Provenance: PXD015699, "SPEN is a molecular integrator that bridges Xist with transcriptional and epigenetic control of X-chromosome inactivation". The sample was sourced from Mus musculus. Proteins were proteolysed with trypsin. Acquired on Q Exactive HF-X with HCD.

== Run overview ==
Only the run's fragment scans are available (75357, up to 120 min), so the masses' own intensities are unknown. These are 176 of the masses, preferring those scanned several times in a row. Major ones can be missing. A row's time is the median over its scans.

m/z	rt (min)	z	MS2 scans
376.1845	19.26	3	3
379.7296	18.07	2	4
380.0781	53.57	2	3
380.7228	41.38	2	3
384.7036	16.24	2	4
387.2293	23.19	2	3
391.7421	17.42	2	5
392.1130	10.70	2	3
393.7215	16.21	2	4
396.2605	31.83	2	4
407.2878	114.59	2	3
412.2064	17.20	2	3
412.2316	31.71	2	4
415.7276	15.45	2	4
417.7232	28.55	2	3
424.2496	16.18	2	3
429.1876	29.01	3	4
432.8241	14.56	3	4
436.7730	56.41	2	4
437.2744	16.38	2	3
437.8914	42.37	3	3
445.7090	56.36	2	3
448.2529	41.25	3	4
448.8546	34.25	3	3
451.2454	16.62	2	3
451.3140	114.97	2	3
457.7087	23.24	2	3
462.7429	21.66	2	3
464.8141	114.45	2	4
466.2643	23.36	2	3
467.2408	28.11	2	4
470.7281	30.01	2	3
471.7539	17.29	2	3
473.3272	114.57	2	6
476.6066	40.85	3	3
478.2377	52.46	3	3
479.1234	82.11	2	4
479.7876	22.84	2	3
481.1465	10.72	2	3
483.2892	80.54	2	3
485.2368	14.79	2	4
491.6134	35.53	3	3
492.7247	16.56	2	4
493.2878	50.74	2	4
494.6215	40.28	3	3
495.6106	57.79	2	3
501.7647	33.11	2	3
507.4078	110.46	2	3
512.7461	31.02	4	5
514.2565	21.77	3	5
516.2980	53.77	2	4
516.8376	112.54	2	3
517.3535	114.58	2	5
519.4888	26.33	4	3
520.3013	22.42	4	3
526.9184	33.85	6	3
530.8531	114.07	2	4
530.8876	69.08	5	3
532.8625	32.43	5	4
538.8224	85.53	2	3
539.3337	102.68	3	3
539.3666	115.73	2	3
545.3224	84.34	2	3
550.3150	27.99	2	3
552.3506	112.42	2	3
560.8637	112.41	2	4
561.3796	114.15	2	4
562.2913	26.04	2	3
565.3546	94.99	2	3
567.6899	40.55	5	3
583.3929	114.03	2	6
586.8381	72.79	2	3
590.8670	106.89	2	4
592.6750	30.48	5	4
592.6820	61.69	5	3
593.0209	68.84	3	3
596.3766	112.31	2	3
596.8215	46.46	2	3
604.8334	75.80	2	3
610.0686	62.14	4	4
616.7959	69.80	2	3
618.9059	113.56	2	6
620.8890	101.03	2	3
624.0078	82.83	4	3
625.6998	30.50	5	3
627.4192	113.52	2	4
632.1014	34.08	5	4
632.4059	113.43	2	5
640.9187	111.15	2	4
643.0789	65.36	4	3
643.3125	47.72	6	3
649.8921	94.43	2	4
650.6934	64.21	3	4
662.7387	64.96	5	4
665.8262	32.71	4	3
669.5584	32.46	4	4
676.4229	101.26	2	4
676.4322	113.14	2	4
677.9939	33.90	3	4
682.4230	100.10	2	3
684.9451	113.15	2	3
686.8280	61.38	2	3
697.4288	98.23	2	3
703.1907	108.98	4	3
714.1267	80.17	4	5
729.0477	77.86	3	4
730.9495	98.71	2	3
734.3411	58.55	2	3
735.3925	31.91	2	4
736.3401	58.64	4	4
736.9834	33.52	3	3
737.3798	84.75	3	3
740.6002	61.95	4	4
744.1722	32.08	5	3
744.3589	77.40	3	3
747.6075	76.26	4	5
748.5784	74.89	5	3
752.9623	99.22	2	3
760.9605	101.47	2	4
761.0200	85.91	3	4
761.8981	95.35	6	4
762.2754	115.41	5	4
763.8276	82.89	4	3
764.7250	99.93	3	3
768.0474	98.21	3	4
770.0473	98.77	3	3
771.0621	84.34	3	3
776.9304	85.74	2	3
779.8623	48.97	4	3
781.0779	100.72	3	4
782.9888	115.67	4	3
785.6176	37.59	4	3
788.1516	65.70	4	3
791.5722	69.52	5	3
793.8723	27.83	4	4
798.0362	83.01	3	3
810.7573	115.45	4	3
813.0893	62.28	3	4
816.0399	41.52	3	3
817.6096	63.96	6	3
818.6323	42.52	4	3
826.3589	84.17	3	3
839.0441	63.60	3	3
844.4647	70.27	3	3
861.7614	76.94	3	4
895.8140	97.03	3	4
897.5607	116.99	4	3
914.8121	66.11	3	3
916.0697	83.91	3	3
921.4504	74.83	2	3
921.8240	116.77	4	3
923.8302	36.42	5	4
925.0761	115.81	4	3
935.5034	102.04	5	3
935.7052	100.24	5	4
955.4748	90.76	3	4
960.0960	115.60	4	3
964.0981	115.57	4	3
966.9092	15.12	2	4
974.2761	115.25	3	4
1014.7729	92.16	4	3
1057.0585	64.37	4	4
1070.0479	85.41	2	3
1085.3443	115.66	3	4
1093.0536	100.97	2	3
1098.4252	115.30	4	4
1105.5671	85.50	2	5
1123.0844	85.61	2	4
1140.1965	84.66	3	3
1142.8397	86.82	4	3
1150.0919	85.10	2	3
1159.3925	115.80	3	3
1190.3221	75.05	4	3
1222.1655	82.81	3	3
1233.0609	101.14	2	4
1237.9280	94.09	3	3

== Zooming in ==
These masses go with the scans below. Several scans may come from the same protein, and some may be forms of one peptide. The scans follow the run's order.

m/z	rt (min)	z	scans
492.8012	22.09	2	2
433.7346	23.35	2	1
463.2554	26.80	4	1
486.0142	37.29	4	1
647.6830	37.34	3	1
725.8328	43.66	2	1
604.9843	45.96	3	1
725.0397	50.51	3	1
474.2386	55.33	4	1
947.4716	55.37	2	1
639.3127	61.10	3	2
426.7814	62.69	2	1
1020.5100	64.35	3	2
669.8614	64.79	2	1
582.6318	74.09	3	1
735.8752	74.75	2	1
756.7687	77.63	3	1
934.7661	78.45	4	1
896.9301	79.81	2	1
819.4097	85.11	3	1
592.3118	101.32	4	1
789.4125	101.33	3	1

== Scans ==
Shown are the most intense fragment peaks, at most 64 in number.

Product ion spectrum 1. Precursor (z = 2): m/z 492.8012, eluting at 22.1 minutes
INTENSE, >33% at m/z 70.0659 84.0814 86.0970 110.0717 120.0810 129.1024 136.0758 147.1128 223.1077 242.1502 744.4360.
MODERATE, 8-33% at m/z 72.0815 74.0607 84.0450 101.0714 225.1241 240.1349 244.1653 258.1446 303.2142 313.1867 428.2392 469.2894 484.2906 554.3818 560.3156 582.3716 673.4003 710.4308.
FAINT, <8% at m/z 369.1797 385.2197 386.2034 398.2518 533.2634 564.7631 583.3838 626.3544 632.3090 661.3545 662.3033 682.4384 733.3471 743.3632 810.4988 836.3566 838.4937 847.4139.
Ions assigned:
* 84.0450 = immonium Q-NH3
* 84.0814 = immonium K-NH3
* 86.0970 = immonium L/I
* 101.0714 = immonium Q
* 129.1024 = y1-H2O
* 147.1128 = y1
* 258.1446 = y2-NH3
* 313.1867 = int(QLA)
* 385.2197 = y3-H2O
* 386.2034 = y3-NH3
* 398.2518 = b3
* 469.2894 = b4
* 484.2906 = parent-NH3++
* 554.3818 = a5
* 582.3716 = b5
* 682.4384 = a6
* 710.4308 = b6
* 810.4988 = a7
* 838.4937 = b7
Ranked matches:
1. RQLALQQK, secure

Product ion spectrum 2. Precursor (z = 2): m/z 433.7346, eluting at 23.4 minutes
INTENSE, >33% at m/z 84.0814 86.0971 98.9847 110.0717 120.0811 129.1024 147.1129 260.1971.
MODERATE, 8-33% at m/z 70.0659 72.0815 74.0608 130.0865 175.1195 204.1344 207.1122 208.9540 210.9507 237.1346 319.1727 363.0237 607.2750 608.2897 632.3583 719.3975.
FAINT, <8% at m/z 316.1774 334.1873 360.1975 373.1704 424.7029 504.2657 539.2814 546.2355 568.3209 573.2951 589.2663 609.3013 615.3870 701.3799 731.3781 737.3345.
Ions assigned:
* 84.0814 = immonium K-NH3
* 86.0971 = immonium L/I
* 120.0811 = immonium F
* 129.1024 = y1-H2O
* 130.0865 = y1-NH3
* 147.1129 = y1
* 207.1122 = a2
* 260.1971 = y2
* 360.1975 = y6++
* 373.1704 = int(KED)
* 504.2657 = y4
* 589.2663 = b5-H2O
* 607.2750 = b5
* 632.3583 = y5
* 701.3799 = y6-H2O
* 719.3975 = y6
Ranked matches:
1. FSKEDLK, secure

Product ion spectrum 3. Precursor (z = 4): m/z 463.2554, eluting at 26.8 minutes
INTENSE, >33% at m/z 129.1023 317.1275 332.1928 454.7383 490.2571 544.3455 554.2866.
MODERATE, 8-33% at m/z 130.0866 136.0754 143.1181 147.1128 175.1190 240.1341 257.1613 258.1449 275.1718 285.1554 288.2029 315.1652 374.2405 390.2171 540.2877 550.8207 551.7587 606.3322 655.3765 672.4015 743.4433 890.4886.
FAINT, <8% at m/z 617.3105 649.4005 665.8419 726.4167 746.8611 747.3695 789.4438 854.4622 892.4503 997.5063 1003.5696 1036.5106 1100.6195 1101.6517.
Ions assigned:
* 129.1023 = y1-H2O
* 130.0866 = y1-NH3
* 147.1128 = y1
* 285.1554 = int(AVN)
* 374.2405 = y3
* 390.2171 = b8++
* 454.7383 = b9++
* 490.2571 = b10++
* 544.3455 = y5
* 554.2866 = b11++
* 655.3765 = y6-NH3
* 672.4015 = y6
* 726.4167 = y7-NH3
* 743.4433 = y7
Ranked matches:
1. RRPGGPTGEAQAQAVNIK, probable

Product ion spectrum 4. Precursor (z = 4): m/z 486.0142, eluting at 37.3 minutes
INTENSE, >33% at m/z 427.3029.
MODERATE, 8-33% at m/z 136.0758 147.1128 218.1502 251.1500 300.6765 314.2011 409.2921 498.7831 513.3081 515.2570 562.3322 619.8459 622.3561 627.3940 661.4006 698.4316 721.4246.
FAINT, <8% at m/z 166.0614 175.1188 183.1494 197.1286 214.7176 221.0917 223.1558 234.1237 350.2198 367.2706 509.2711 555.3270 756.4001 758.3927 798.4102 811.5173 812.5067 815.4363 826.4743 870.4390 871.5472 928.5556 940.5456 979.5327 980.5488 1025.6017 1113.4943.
Ions assigned:
* 147.1128 = y1
* 314.2011 = y5++
* 515.2570 = b5
* 627.3940 = y5
* 698.4316 = y6
* 756.4001 = b7
* 811.5173 = y7
* 870.4390 = b8
* 1113.4943 = b10-NH3
Ranked matches:
1. AERTGLQNMELAPVQRK, secure

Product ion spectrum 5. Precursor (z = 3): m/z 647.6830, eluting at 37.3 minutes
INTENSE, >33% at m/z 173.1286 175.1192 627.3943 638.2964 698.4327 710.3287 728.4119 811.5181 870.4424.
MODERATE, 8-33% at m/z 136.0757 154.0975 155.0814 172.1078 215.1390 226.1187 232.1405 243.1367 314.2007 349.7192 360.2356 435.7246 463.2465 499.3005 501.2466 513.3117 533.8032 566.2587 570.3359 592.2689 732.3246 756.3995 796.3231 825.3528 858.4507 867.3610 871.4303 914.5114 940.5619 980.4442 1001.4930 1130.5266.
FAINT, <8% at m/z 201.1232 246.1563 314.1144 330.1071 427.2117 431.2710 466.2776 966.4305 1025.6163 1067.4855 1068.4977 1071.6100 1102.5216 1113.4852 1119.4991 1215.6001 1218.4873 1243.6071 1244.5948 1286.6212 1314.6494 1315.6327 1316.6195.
Same neutral mass as scan 4, at another charge and at about the same time. Recurring here: scan 4's b7, b8, y5, y5++, y6 and y7.
Ions assigned:
* 314.2007 = y5++
* 349.7192 = y6++
* 427.2117 = b8-NH3++
* 431.2710 = y3
* 435.7246 = b8++
* 501.2466 = b9++
* 513.3117 = y4-NH3
* 627.3943 = y5
* 698.4327 = y6
* 756.3995 = b7
* 811.5181 = y7
* 870.4424 = b8
* 940.5619 = y8
* 1001.4930 = b9
* 1071.6100 = y9
* 1130.5266 = b10
* 1243.6071 = b11
* 1314.6494 = b12
Ranked matches:
1. AERTGLQNMELAPVQRK, probable

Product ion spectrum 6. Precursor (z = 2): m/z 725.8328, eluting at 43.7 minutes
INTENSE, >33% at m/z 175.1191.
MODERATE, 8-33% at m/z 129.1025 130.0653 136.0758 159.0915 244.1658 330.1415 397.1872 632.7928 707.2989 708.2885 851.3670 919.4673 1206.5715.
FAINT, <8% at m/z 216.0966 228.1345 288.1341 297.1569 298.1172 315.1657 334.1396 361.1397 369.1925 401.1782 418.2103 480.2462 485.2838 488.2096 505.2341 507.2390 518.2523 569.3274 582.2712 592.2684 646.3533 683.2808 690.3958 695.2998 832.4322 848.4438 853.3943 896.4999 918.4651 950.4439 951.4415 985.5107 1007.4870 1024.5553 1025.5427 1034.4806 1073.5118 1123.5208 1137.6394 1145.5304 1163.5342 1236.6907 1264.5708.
Ions assigned:
* 159.0915 = immonium W
* 175.1191 = y1
* 288.1341 = b2
* 315.1657 = y5-NH3++
* 518.2523 = y4
* 582.2712 = y9++
* 632.7928 = y10++
* 646.3533 = y5
* 832.4322 = y6
* 919.4673 = y7
* 1034.4806 = y8
* 1145.5304 = y9-H2O
* 1163.5342 = y9
* 1264.5708 = y10
Ranked matches:
1. WTEDSWKEVDR, secure

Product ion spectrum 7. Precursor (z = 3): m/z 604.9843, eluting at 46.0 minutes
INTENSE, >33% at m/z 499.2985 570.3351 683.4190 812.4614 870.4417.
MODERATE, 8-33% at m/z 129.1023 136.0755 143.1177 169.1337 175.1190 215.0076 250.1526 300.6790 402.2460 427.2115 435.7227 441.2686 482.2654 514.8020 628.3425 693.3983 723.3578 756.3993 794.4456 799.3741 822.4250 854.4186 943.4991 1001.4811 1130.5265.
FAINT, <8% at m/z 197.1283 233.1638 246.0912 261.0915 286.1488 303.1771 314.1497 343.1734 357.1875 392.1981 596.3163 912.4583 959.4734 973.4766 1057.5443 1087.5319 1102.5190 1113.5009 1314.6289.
Against scan 5, this peptide measures about 128.10 Da lighter. The peaks in common include scan 5's b7, b8, b8++, b9 and b10. Moved by the same mass, divided by the ion's charge: that scan's y3 to 303.1771 (y2 here), y5 to 499.2985 (y4 here), y5++ to 250.1526 (y4++ here), y6 to 570.3351 (y5 here), y7 to 683.4190 (y6 here).
Ions assigned:
* 169.1337 = int(PV-CO)
* 175.1190 = y1
* 197.1283 = int(PV)
* 246.0912 = int(NM)
* 250.1526 = y4++
* 261.0915 = int(ME)
* 286.1488 = y2-NH3
* 303.1771 = y2
* 357.1875 = b3
* 402.2460 = y3
* 427.2115 = b8-NH3++
* 435.7227 = b8++
* 499.2985 = y4
* 570.3351 = y5
* 628.3425 = b6
* 683.4190 = y6
* 756.3993 = b7
* 794.4456 = y7-H2O
* 812.4614 = y7
* 870.4417 = b8
* 943.4991 = y8
* 1001.4811 = b9
* 1057.5443 = y9
* 1113.5009 = b10-NH3
* 1130.5265 = b10
Ranked matches:
1. AERTGLQNMELAPVQR, secure

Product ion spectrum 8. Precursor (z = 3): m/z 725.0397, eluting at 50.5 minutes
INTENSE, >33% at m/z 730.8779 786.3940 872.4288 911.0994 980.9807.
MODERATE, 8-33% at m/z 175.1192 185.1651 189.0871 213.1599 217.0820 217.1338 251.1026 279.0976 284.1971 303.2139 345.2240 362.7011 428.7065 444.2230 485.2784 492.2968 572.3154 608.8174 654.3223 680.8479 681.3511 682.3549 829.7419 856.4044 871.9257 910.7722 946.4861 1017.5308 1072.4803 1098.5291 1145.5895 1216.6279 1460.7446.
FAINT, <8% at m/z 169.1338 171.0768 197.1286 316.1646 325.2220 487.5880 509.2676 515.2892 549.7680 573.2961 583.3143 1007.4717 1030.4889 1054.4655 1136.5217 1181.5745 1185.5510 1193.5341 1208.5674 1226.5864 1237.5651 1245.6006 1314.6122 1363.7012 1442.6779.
Ions assigned:
* 175.1192 = y1
* 185.1651 = a2
* 213.1599 = b2
* 284.1971 = b3
* 362.7011 = y5++
* 654.3223 = y17+++
* 680.8479 = y11++
* 681.3511 = y11++ 13C
* 871.9257 = y15++
* 872.4288 = y15++ 13C
* 980.9807 = y17++
Ranked matches:
1. LVAFGTSHGFGLFDHQQRR, probable

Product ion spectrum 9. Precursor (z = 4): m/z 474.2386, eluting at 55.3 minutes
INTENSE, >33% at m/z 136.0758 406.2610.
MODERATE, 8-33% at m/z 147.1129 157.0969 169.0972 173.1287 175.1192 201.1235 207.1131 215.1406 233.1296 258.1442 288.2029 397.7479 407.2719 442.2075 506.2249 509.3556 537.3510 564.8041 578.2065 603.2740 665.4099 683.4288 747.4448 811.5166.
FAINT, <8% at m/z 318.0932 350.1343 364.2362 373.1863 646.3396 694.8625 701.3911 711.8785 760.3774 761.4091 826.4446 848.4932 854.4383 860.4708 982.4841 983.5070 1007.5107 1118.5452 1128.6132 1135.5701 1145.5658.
Ions assigned:
* 136.0758 = immonium Y
* 147.1129 = y1
* 157.0969 = b2
* 258.1442 = y2-NH3
* 318.0932 = int(SDD)
* 350.1343 = int(SFD)
* 373.1863 = b4-H2O
* 397.7479 = y7-NH3++
* 406.2610 = y7++
* 506.2249 = b5
* 537.3510 = int(PRLGI)
* 564.8041 = y10++
* 578.2065 = int(PYSDD)
* 603.2740 = b6
* 646.3396 = y11++
* 665.4099 = int(PRLGIQ)
* 694.8625 = y12++
* 811.5166 = y7
Ranked matches:
1. VGSFDPYSDDPRLGIQK, probable

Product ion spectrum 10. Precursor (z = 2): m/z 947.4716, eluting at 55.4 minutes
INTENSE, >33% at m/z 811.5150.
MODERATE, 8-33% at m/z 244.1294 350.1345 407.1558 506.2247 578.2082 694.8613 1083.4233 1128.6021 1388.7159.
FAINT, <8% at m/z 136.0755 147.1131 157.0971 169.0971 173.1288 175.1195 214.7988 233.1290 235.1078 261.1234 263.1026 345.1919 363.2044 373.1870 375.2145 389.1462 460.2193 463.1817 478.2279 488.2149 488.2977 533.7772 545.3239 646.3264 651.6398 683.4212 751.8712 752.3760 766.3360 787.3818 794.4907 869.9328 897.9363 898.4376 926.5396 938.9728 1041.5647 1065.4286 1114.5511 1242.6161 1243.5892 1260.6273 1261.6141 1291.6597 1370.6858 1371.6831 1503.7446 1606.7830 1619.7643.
The same neutral mass as scan 9, in a different charge state and at about the same time. The peaks in common include that scan's b2, b5, y1, y7 and y12++.
Ions assigned:
* 136.0755 = immonium Y
* 147.1131 = y1
* 157.0971 = b2
* 233.1290 = int(PY-CO)
* 235.1078 = int(SF)
* 244.1294 = b3
* 261.1234 = int(PY)
* 263.1026 = int(FD)
* 350.1345 = int(SFD)
* 373.1870 = b4-H2O
* 407.1558 = int(GSFD)
* 463.1817 = int(DPYS)
* 478.2279 = a5
* 488.2149 = b5-H2O
* 506.2247 = b5
* 578.2082 = int(PYSDD)
* 694.8613 = y12++
* 752.3760 = y13++
* 766.3360 = b7
* 794.4907 = y7-NH3
* 811.5150 = y7
* 897.9363 = y16++
* 898.4376 = y16++ 13C
* 926.5396 = y8
* 1041.5647 = y9
* 1083.4233 = b10
* 1128.6021 = y10
* 1291.6597 = y11
* 1371.6831 = y12-NH3
* 1388.7159 = y12
* 1503.7446 = y13
* 1619.7643 = b15
Ranked matches:
1. VGSFDPYSDDPRLGIQK, secure

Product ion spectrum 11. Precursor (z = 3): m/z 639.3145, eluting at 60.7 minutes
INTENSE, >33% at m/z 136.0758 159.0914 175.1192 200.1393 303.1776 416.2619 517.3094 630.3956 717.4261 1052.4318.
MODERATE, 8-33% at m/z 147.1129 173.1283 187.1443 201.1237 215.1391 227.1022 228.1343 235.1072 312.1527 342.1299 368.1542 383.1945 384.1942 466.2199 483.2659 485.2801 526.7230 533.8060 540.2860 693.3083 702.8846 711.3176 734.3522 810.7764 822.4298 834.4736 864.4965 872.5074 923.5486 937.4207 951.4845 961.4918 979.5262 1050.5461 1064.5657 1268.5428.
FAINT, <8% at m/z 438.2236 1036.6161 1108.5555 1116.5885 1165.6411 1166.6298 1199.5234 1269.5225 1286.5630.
Ions assigned:
* 159.0914 = immonium W
* 173.1283 = int(SL-CO)
* 175.1192 = y1
* 187.1443 = int(LT-CO)
* 201.1237 = int(SL)
* 215.1391 = int(LT)
* 227.1022 = int(PE)
* 235.1072 = int(FS)
* 303.1776 = y3
* 342.1299 = int(PED)
* 416.2619 = y4
* 438.2236 = a4
* 466.2199 = b4
* 517.3094 = y5
* 526.7230 = b10++
* 630.3956 = y6
* 693.3083 = b7-H2O
* 711.3176 = b7
* 717.4261 = y7
* 864.4965 = y8
* 937.4207 = b9
* 961.4918 = y9-H2O
* 979.5262 = y9
* 1052.4318 = b10
* 1108.5555 = y10
* 1199.5234 = b11
* 1268.5428 = b12-H2O
* 1286.5630 = b12
Ranked matches:
1. WAAHGTSPEDFSLTLGAR, secure

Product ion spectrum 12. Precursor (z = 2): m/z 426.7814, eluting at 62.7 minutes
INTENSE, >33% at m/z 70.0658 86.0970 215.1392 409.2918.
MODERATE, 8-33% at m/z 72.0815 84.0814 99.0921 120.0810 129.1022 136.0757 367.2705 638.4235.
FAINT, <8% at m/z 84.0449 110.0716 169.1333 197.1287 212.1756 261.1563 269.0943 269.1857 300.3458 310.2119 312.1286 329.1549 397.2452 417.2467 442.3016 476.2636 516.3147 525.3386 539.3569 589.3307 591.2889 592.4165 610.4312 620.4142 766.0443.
Ions assigned:
* 70.0658 = immonium P
* 72.0815 = immonium V
* 84.0814 = immonium K-NH3
* 86.0970 = immonium L/I
* 197.1287 = y2-H2O
* 215.1392 = y2
* 310.2119 = int(LPV)
* 397.2452 = int(SLPV)
* 442.3016 = b4
* 539.3569 = b5
* 610.4312 = a6
* 620.4142 = b6-H2O
* 638.4235 = b6
Ranked matches:
1. KLSLPVPV, probable

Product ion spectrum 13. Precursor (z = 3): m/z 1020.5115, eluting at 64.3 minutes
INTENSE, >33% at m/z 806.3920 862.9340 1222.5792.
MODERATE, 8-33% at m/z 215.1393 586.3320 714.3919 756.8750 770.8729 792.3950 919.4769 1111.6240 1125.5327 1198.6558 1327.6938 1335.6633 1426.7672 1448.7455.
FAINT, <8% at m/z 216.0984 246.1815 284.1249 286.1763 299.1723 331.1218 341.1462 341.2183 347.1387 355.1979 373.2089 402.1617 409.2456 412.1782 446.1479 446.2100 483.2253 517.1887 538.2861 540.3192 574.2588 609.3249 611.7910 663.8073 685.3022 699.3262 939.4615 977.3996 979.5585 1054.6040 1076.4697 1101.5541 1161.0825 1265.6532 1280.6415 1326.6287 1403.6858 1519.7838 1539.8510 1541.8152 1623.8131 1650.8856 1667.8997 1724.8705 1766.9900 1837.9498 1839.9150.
Ions assigned:
* 215.1393 = b2
* 216.0984 = int(SQ)
* 246.1815 = y2
* 284.1249 = int(PGE)
* 286.1763 = b3
* 341.1462 = int(PGEG)
* 355.1979 = b4-H2O
* 373.2089 = b4
* 402.1617 = int(ASQD)
* 409.2456 = y3
* 538.2861 = y4
* 609.3249 = y5
* 611.7910 = y12++
* 770.8729 = b14++
* 806.3920 = b15++
* 862.9340 = b16++
* 919.4769 = b17++
* 939.4615 = y9
* 1125.5327 = y11
* 1222.5792 = y12
* 1335.6633 = y13
* 1403.6858 = b13
* 1448.7455 = y14
* 1519.7838 = y15
* 1724.8705 = b16
* 1837.9498 = b17
Ranked matches:
1. TLASQDDKPLNYGHALLPGEGAAMAEYVK, secure

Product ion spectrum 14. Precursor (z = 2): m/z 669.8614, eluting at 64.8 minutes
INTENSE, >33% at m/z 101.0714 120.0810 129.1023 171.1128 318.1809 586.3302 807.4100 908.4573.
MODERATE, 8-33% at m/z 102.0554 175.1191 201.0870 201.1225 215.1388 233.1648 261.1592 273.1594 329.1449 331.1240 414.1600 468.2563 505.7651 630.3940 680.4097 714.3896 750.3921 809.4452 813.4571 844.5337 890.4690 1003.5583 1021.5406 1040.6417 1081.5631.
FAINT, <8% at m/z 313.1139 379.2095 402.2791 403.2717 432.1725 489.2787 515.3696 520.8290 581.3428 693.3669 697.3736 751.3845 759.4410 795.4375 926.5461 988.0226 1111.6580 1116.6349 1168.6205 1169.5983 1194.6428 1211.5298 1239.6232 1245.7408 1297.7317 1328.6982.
Ions assigned:
* 120.0810 = immonium F
* 171.1128 = b2
* 175.1191 = y1
* 215.1388 = int(IT)
* 233.1648 = int(FI-CO)
* 261.1592 = int(FI)
* 318.1809 = b3
* 379.2095 = y3
* 693.3669 = y7
* 750.3921 = y8
* 807.4100 = y9
* 908.4573 = y10
* 1021.5406 = y11
* 1168.6205 = y12
Ranked matches:
1. VAFITGGGSGIGFR, secure
Likely interfering peptide: AEQLGAEGNVDESQKILMEVEKVR (4+), giving b2 201.0870, b3 329.1449, y3 402.2791, y5 630.3940, y6 759.4410, y8 1003.5583

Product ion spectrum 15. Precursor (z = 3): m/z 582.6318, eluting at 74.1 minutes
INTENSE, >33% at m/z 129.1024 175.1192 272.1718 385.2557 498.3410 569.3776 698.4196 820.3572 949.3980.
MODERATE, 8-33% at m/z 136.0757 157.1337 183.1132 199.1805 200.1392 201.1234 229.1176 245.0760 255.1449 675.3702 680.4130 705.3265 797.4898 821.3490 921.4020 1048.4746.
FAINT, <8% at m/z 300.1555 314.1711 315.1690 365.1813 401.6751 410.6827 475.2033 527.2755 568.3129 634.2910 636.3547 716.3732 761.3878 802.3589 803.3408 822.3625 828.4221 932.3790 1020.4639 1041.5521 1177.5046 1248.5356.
Ions assigned:
* 175.1192 = y1
* 201.1234 = int(EV-CO)
* 229.1176 = int(EV)
* 245.0760 = int(DE)
* 255.1449 = y2-NH3
* 272.1718 = y2
* 300.1555 = int(VEA)
* 314.1711 = int(EAI)
* 385.2557 = y3
* 401.6751 = b7-H2O++
* 410.6827 = b7++
* 475.2033 = b8++
* 498.3410 = y4
* 569.3776 = y5
* 634.2910 = b5
* 680.4130 = y6-H2O
* 698.4196 = y6
* 705.3265 = b6
* 797.4898 = y7
* 802.3589 = b7-H2O
* 803.3408 = b7-NH3
* 820.3572 = b7
* 921.4020 = a8
* 932.3790 = b8-NH3
* 949.3980 = b8
* 1041.5521 = y9
* 1048.4746 = b9
* 1177.5046 = b10
* 1248.5356 = b11
Ranked matches:
1. NTRDFADEVEAIIPR, secure

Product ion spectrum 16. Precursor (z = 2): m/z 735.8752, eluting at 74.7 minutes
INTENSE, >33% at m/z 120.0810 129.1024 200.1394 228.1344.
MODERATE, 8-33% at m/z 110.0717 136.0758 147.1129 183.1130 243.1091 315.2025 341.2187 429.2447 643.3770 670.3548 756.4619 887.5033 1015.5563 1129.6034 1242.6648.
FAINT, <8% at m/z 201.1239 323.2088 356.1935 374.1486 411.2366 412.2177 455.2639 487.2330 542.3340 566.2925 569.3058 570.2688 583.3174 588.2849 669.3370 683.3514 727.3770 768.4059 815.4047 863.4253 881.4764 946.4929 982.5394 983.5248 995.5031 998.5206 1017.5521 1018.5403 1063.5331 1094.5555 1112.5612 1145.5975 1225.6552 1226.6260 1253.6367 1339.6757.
Ions assigned:
* 120.0810 = immonium F
* 136.0758 = immonium Y
* 669.3370 = y5
* 670.3548 = y11++
* 727.3770 = parent-NH3++
* 768.4059 = y6
* 881.4764 = y7
* 982.5394 = y8
* 1094.5555 = b9-H2O
* 1112.5612 = b9
* 1145.5975 = y9
* 1242.6648 = y10
Ranked matches:
1. MPPYTIVYFPSR, secure
Likely interfering peptide: NLINQMLTINPAK (2+), giving y1 147.1129, b2 228.1344, y3 315.2025, b3 341.2187, y4 429.2447, b4 455.2639, y5 542.3340, b5 583.3174, y6 643.3770, y7 756.4619, y8 887.5033, y9 1015.5563, y10 1129.6034

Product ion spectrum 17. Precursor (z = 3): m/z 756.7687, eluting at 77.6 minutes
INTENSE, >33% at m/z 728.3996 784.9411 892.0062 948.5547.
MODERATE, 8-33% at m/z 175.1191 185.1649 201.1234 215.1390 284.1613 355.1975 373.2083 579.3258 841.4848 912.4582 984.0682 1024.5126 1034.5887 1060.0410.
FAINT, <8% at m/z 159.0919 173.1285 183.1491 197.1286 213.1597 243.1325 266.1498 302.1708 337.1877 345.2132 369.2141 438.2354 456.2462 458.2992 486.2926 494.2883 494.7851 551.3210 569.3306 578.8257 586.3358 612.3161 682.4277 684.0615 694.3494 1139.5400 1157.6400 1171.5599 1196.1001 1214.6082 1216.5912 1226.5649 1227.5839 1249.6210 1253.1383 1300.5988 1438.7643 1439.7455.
Ions assigned:
* 173.1285 = a2
* 175.1191 = y1
* 197.1286 = int(IT-H2O)
* 201.1234 = b2
* 215.1390 = int(IT)
* 243.1325 = int(LE)
* 284.1613 = b3-H2O
* 302.1708 = b3
* 345.2132 = a4
* 355.1975 = b4-H2O
* 373.2083 = b4
* 458.2992 = a5
* 486.2926 = b5
* 494.2883 = y10++
* 569.3306 = b6-H2O
* 728.3996 = y14++
* 784.9411 = y15++
* 841.4848 = y16++
* 892.0062 = y17++
* 948.5547 = y18++
* 984.0682 = y19++
* 1034.5887 = y20++
* 1438.7643 = y14-NH3
Ranked matches:
1. LSTAITLLPLEEGRTVIGSAAR, probable
Likely interfering peptide: VLEGMAFAGFVSER (2+), giving b2 213.1597, y6 694.3494, y8 912.4582, y11 1171.5599, y12 1300.5988

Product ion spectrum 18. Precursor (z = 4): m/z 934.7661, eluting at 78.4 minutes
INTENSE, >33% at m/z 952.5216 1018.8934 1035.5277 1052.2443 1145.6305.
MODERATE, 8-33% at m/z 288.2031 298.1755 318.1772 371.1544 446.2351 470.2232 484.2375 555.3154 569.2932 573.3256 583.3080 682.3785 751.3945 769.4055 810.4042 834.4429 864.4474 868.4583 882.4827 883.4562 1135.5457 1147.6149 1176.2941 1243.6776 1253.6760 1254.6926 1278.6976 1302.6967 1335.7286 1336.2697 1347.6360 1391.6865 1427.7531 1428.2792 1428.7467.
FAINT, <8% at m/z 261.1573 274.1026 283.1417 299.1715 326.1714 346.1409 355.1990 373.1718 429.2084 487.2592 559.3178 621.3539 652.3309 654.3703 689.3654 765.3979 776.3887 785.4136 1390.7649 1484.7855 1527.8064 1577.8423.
Ions assigned:
* 261.1573 = y2
* 274.1026 = int(SGE)
* 298.1755 = b3
* 299.1715 = int(IGQ)
* 318.1772 = y3
* 355.1990 = b4
* 371.1544 = int(PSGE)
* 373.1718 = int(SGEV)
* 429.2084 = y4-NH3
* 446.2351 = y4
* 470.2232 = int(PSGEV)
* 484.2375 = b5
* 555.3154 = a6
* 559.3178 = y5
* 569.2932 = int(PSGEVV)
* 573.3256 = y10++
* 583.3080 = b6
* 682.3785 = b7
* 751.3945 = b8-H2O
* 769.4055 = b8
* 834.4429 = y7
* 882.4827 = b9
* 952.5216 = b19++
* 1018.8934 = y30+++
* 1145.6305 = y10
* 1278.6976 = y25++
* 1335.7286 = b28-H2O++
* 1390.7649 = y27-NH3++
* 1427.7531 = y28++
* 1527.8064 = y15-H2O
Ranked matches:
1. LPSGEVVSIGQLASLAQRPVTSAGGSKPLTFQIQGNK, probable

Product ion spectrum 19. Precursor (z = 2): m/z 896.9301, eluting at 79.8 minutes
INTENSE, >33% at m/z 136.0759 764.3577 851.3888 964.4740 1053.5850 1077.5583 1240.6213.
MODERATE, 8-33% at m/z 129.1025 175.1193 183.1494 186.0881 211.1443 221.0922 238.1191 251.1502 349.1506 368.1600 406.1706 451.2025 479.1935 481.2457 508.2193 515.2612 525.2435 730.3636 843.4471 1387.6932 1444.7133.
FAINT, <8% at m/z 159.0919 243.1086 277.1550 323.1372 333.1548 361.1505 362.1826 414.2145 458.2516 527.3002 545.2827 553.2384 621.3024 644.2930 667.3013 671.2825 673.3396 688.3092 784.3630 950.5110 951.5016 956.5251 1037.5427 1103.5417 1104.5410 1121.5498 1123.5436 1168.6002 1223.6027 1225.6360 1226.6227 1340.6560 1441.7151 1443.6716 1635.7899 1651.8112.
Ions assigned:
* 136.0759 = immonium Y
* 175.1193 = y1
* 186.0881 = int(GQ)
* 221.0922 = b2
* 243.1086 = int(GQG)
* 277.1550 = int(YL)
* 333.1548 = int(QGF)
* 349.1506 = b3
* 368.1600 = int(GFY)
* 406.1706 = b4
* 481.2457 = int(GFYL)
* 525.2435 = a5
* 553.2384 = b5
* 667.3013 = y5
* 764.3577 = y6
* 851.3888 = y7
* 964.4740 = y8
* 1077.5583 = y9
* 1223.6027 = y10-NH3
* 1240.6213 = y10
* 1387.6932 = y11
* 1444.7133 = y12
Ranked matches:
1. YGQGFYLISPSEFER, secure

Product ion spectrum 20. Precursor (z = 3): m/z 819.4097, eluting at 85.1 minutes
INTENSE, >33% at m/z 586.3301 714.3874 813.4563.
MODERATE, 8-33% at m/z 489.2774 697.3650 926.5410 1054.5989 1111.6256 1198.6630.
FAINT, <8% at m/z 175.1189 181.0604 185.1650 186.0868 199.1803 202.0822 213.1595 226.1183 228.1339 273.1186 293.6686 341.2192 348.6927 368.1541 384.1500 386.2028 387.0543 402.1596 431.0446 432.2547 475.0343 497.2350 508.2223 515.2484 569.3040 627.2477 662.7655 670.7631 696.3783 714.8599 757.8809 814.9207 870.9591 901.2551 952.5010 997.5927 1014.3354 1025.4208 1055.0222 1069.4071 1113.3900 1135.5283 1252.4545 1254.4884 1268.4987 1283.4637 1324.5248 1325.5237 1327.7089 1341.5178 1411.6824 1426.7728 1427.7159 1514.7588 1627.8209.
Against scan 19, this peptide measures about 663.36 Da heavier. Shifted by that mass: scan 19's y6 to 1427.7159 (y12 here), y7 to 1514.7588 (y13 here), y8 to 1627.8209 (y14 here).
Ions assigned:
* 757.8809 = y13++
* 870.9591 = y15++
* 952.5010 = y16++
* 1427.7159 = y12
* 1514.7588 = y13
* 1627.8209 = y14
Ranked matches:
1. YGQGFYLISPSEFERFSLSTK, probable

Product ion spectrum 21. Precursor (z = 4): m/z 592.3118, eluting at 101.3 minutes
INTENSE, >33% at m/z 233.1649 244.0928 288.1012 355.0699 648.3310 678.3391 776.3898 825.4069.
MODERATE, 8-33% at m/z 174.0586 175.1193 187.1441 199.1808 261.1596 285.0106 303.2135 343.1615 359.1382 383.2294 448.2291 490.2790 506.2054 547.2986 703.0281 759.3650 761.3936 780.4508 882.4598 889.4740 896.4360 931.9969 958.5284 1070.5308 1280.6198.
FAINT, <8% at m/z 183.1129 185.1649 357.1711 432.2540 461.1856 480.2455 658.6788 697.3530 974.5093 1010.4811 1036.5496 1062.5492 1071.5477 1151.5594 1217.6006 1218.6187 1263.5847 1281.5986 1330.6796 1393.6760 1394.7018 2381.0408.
Ions assigned:
* 175.1193 = y1
* 233.1649 = a2
* 261.1596 = b2
* 303.2135 = y2
* 343.1615 = int(DQV)
* 432.2540 = y3
* 648.3310 = y5
* 697.3530 = y11++
* 759.3650 = y6-NH3
* 761.3936 = y12++
* 776.3898 = y6
* 882.4598 = y14++
* 889.4740 = y7
* 931.9969 = y15++
* 1036.5496 = y8
* 1151.5594 = y9
* 1263.5847 = y10-NH3
* 1280.6198 = y10
* 1330.6796 = b11
* 1393.6760 = y11
Ranked matches:
1. FIDQVIEKIEDFLQSEEKR, secure

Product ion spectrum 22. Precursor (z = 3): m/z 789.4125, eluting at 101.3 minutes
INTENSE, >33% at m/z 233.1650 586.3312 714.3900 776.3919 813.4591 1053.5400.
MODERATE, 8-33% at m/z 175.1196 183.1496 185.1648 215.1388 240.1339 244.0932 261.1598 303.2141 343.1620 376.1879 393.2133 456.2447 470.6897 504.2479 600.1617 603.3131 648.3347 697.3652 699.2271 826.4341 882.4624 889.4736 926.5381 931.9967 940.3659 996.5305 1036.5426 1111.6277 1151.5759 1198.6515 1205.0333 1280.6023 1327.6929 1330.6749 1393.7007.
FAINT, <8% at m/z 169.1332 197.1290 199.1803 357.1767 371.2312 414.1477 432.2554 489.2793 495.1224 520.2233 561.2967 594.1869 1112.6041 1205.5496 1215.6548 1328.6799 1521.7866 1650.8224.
The same neutral mass as scan 21, at another charge and at about the same time. The peaks in common include that scan's y7, y8, y9, y10, y11, y11++, y14++ and y15++.
Ions assigned:
* 175.1196 = y1
* 233.1650 = a2
* 244.0932 = int(DQ)
* 261.1598 = b2
* 303.2141 = y2
* 343.1620 = int(DQV)
* 357.1767 = int(IDQ)
* 371.2312 = int(IEK)
* 376.1879 = b3
* 432.2554 = y3
* 456.2447 = int(IDQV)
* 504.2479 = b4
* 561.2967 = y4
* 603.3131 = b5
* 648.3347 = y5
* 697.3652 = y11++
* 776.3919 = y6
* 882.4624 = y14++
* 889.4736 = y7
* 931.9967 = y15++
* 1036.5426 = y8
* 1053.5400 = y17++
* 1151.5759 = y9
* 1198.6515 = b10-NH3
* 1215.6548 = b10
* 1280.6023 = y10
* 1330.6749 = b11
* 1393.7007 = y11
* 1521.7866 = y12
* 1650.8224 = y13
Ranked matches:
1. FIDQVIEKIEDFLQSEEKR, secure

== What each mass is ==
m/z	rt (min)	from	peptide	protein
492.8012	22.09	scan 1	RQLALQQK	Phldb1
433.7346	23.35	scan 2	FSKEDLK	Cdc5l
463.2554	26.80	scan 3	RRPGGPTGEAQAQAVNIK	Llgl2
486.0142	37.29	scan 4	AERTGLQNMELAPVQRK	Llgl2
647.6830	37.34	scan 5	AERTGLQNMELAPVQRK	Llgl2
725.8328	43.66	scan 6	WTEDSWKEVDR	Parn
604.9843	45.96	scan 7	AERTGLQNMELAPVQR	Llgl2
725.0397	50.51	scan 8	LVAFGTSHGFGLFDHQQRR	Llgl2
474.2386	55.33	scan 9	VGSFDPYSDDPRLGIQK	Llgl2
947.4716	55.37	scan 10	VGSFDPYSDDPRLGIQK	Llgl2
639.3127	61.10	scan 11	WAAHGTSPEDFSLTLGAR	Phldb1
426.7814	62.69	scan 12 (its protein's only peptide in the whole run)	KLSLPVPV	Kdelr3 (rests on one peptide)
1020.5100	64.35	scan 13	TLASQDDKPLNYGHALLPGEGAAMAEYVK	Nkap
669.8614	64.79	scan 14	VAFITGGGSGIGFR	Decr2
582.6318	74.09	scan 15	NTRDFADEVEAIIPR	Rpp38
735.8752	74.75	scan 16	MPPYTIVYFPSR	Gstp3
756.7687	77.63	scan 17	LSTAITLLPLEEGRTVIGSAAR	Phldb1
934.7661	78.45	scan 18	LPSGEVVSIGQLASLAQRPVTSAGGSKPLTFQIQGNK	Srcap
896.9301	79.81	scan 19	YGQGFYLISPSEFER	Llgl2
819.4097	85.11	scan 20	YGQGFYLISPSEFERFSLSTK	Llgl2
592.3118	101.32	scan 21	FIDQVIEKIEDFLQSEEKR	Parn
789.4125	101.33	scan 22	FIDQVIEKIEDFLQSEEKR	Parn

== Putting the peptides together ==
- Scans 1, 11 and 17: 3 peptides of Pleckstrin homology-like domain family B member 1 (Phldb1, Q6PDH0). These scans cover residues 50-71, 497-514 and 1038-1045 of its 1371 residues.
- Scans 3, 4, 5, 7, 8, 9, 10, 19 and 20: 7 peptides of LLGL scribble cell polarity complex component 2 (Llgl2, Q3TJ91). These scans cover residues 493-509, 602-620, 667-701 and 908-928 of its 1027 residues.
- Scans 6, 21 and 22: 2 peptides of Poly(A)-specific ribonuclease PARN (Parn, Q8VDG3). These scans cover residues 173-191 and 519-529 of its 624 residues.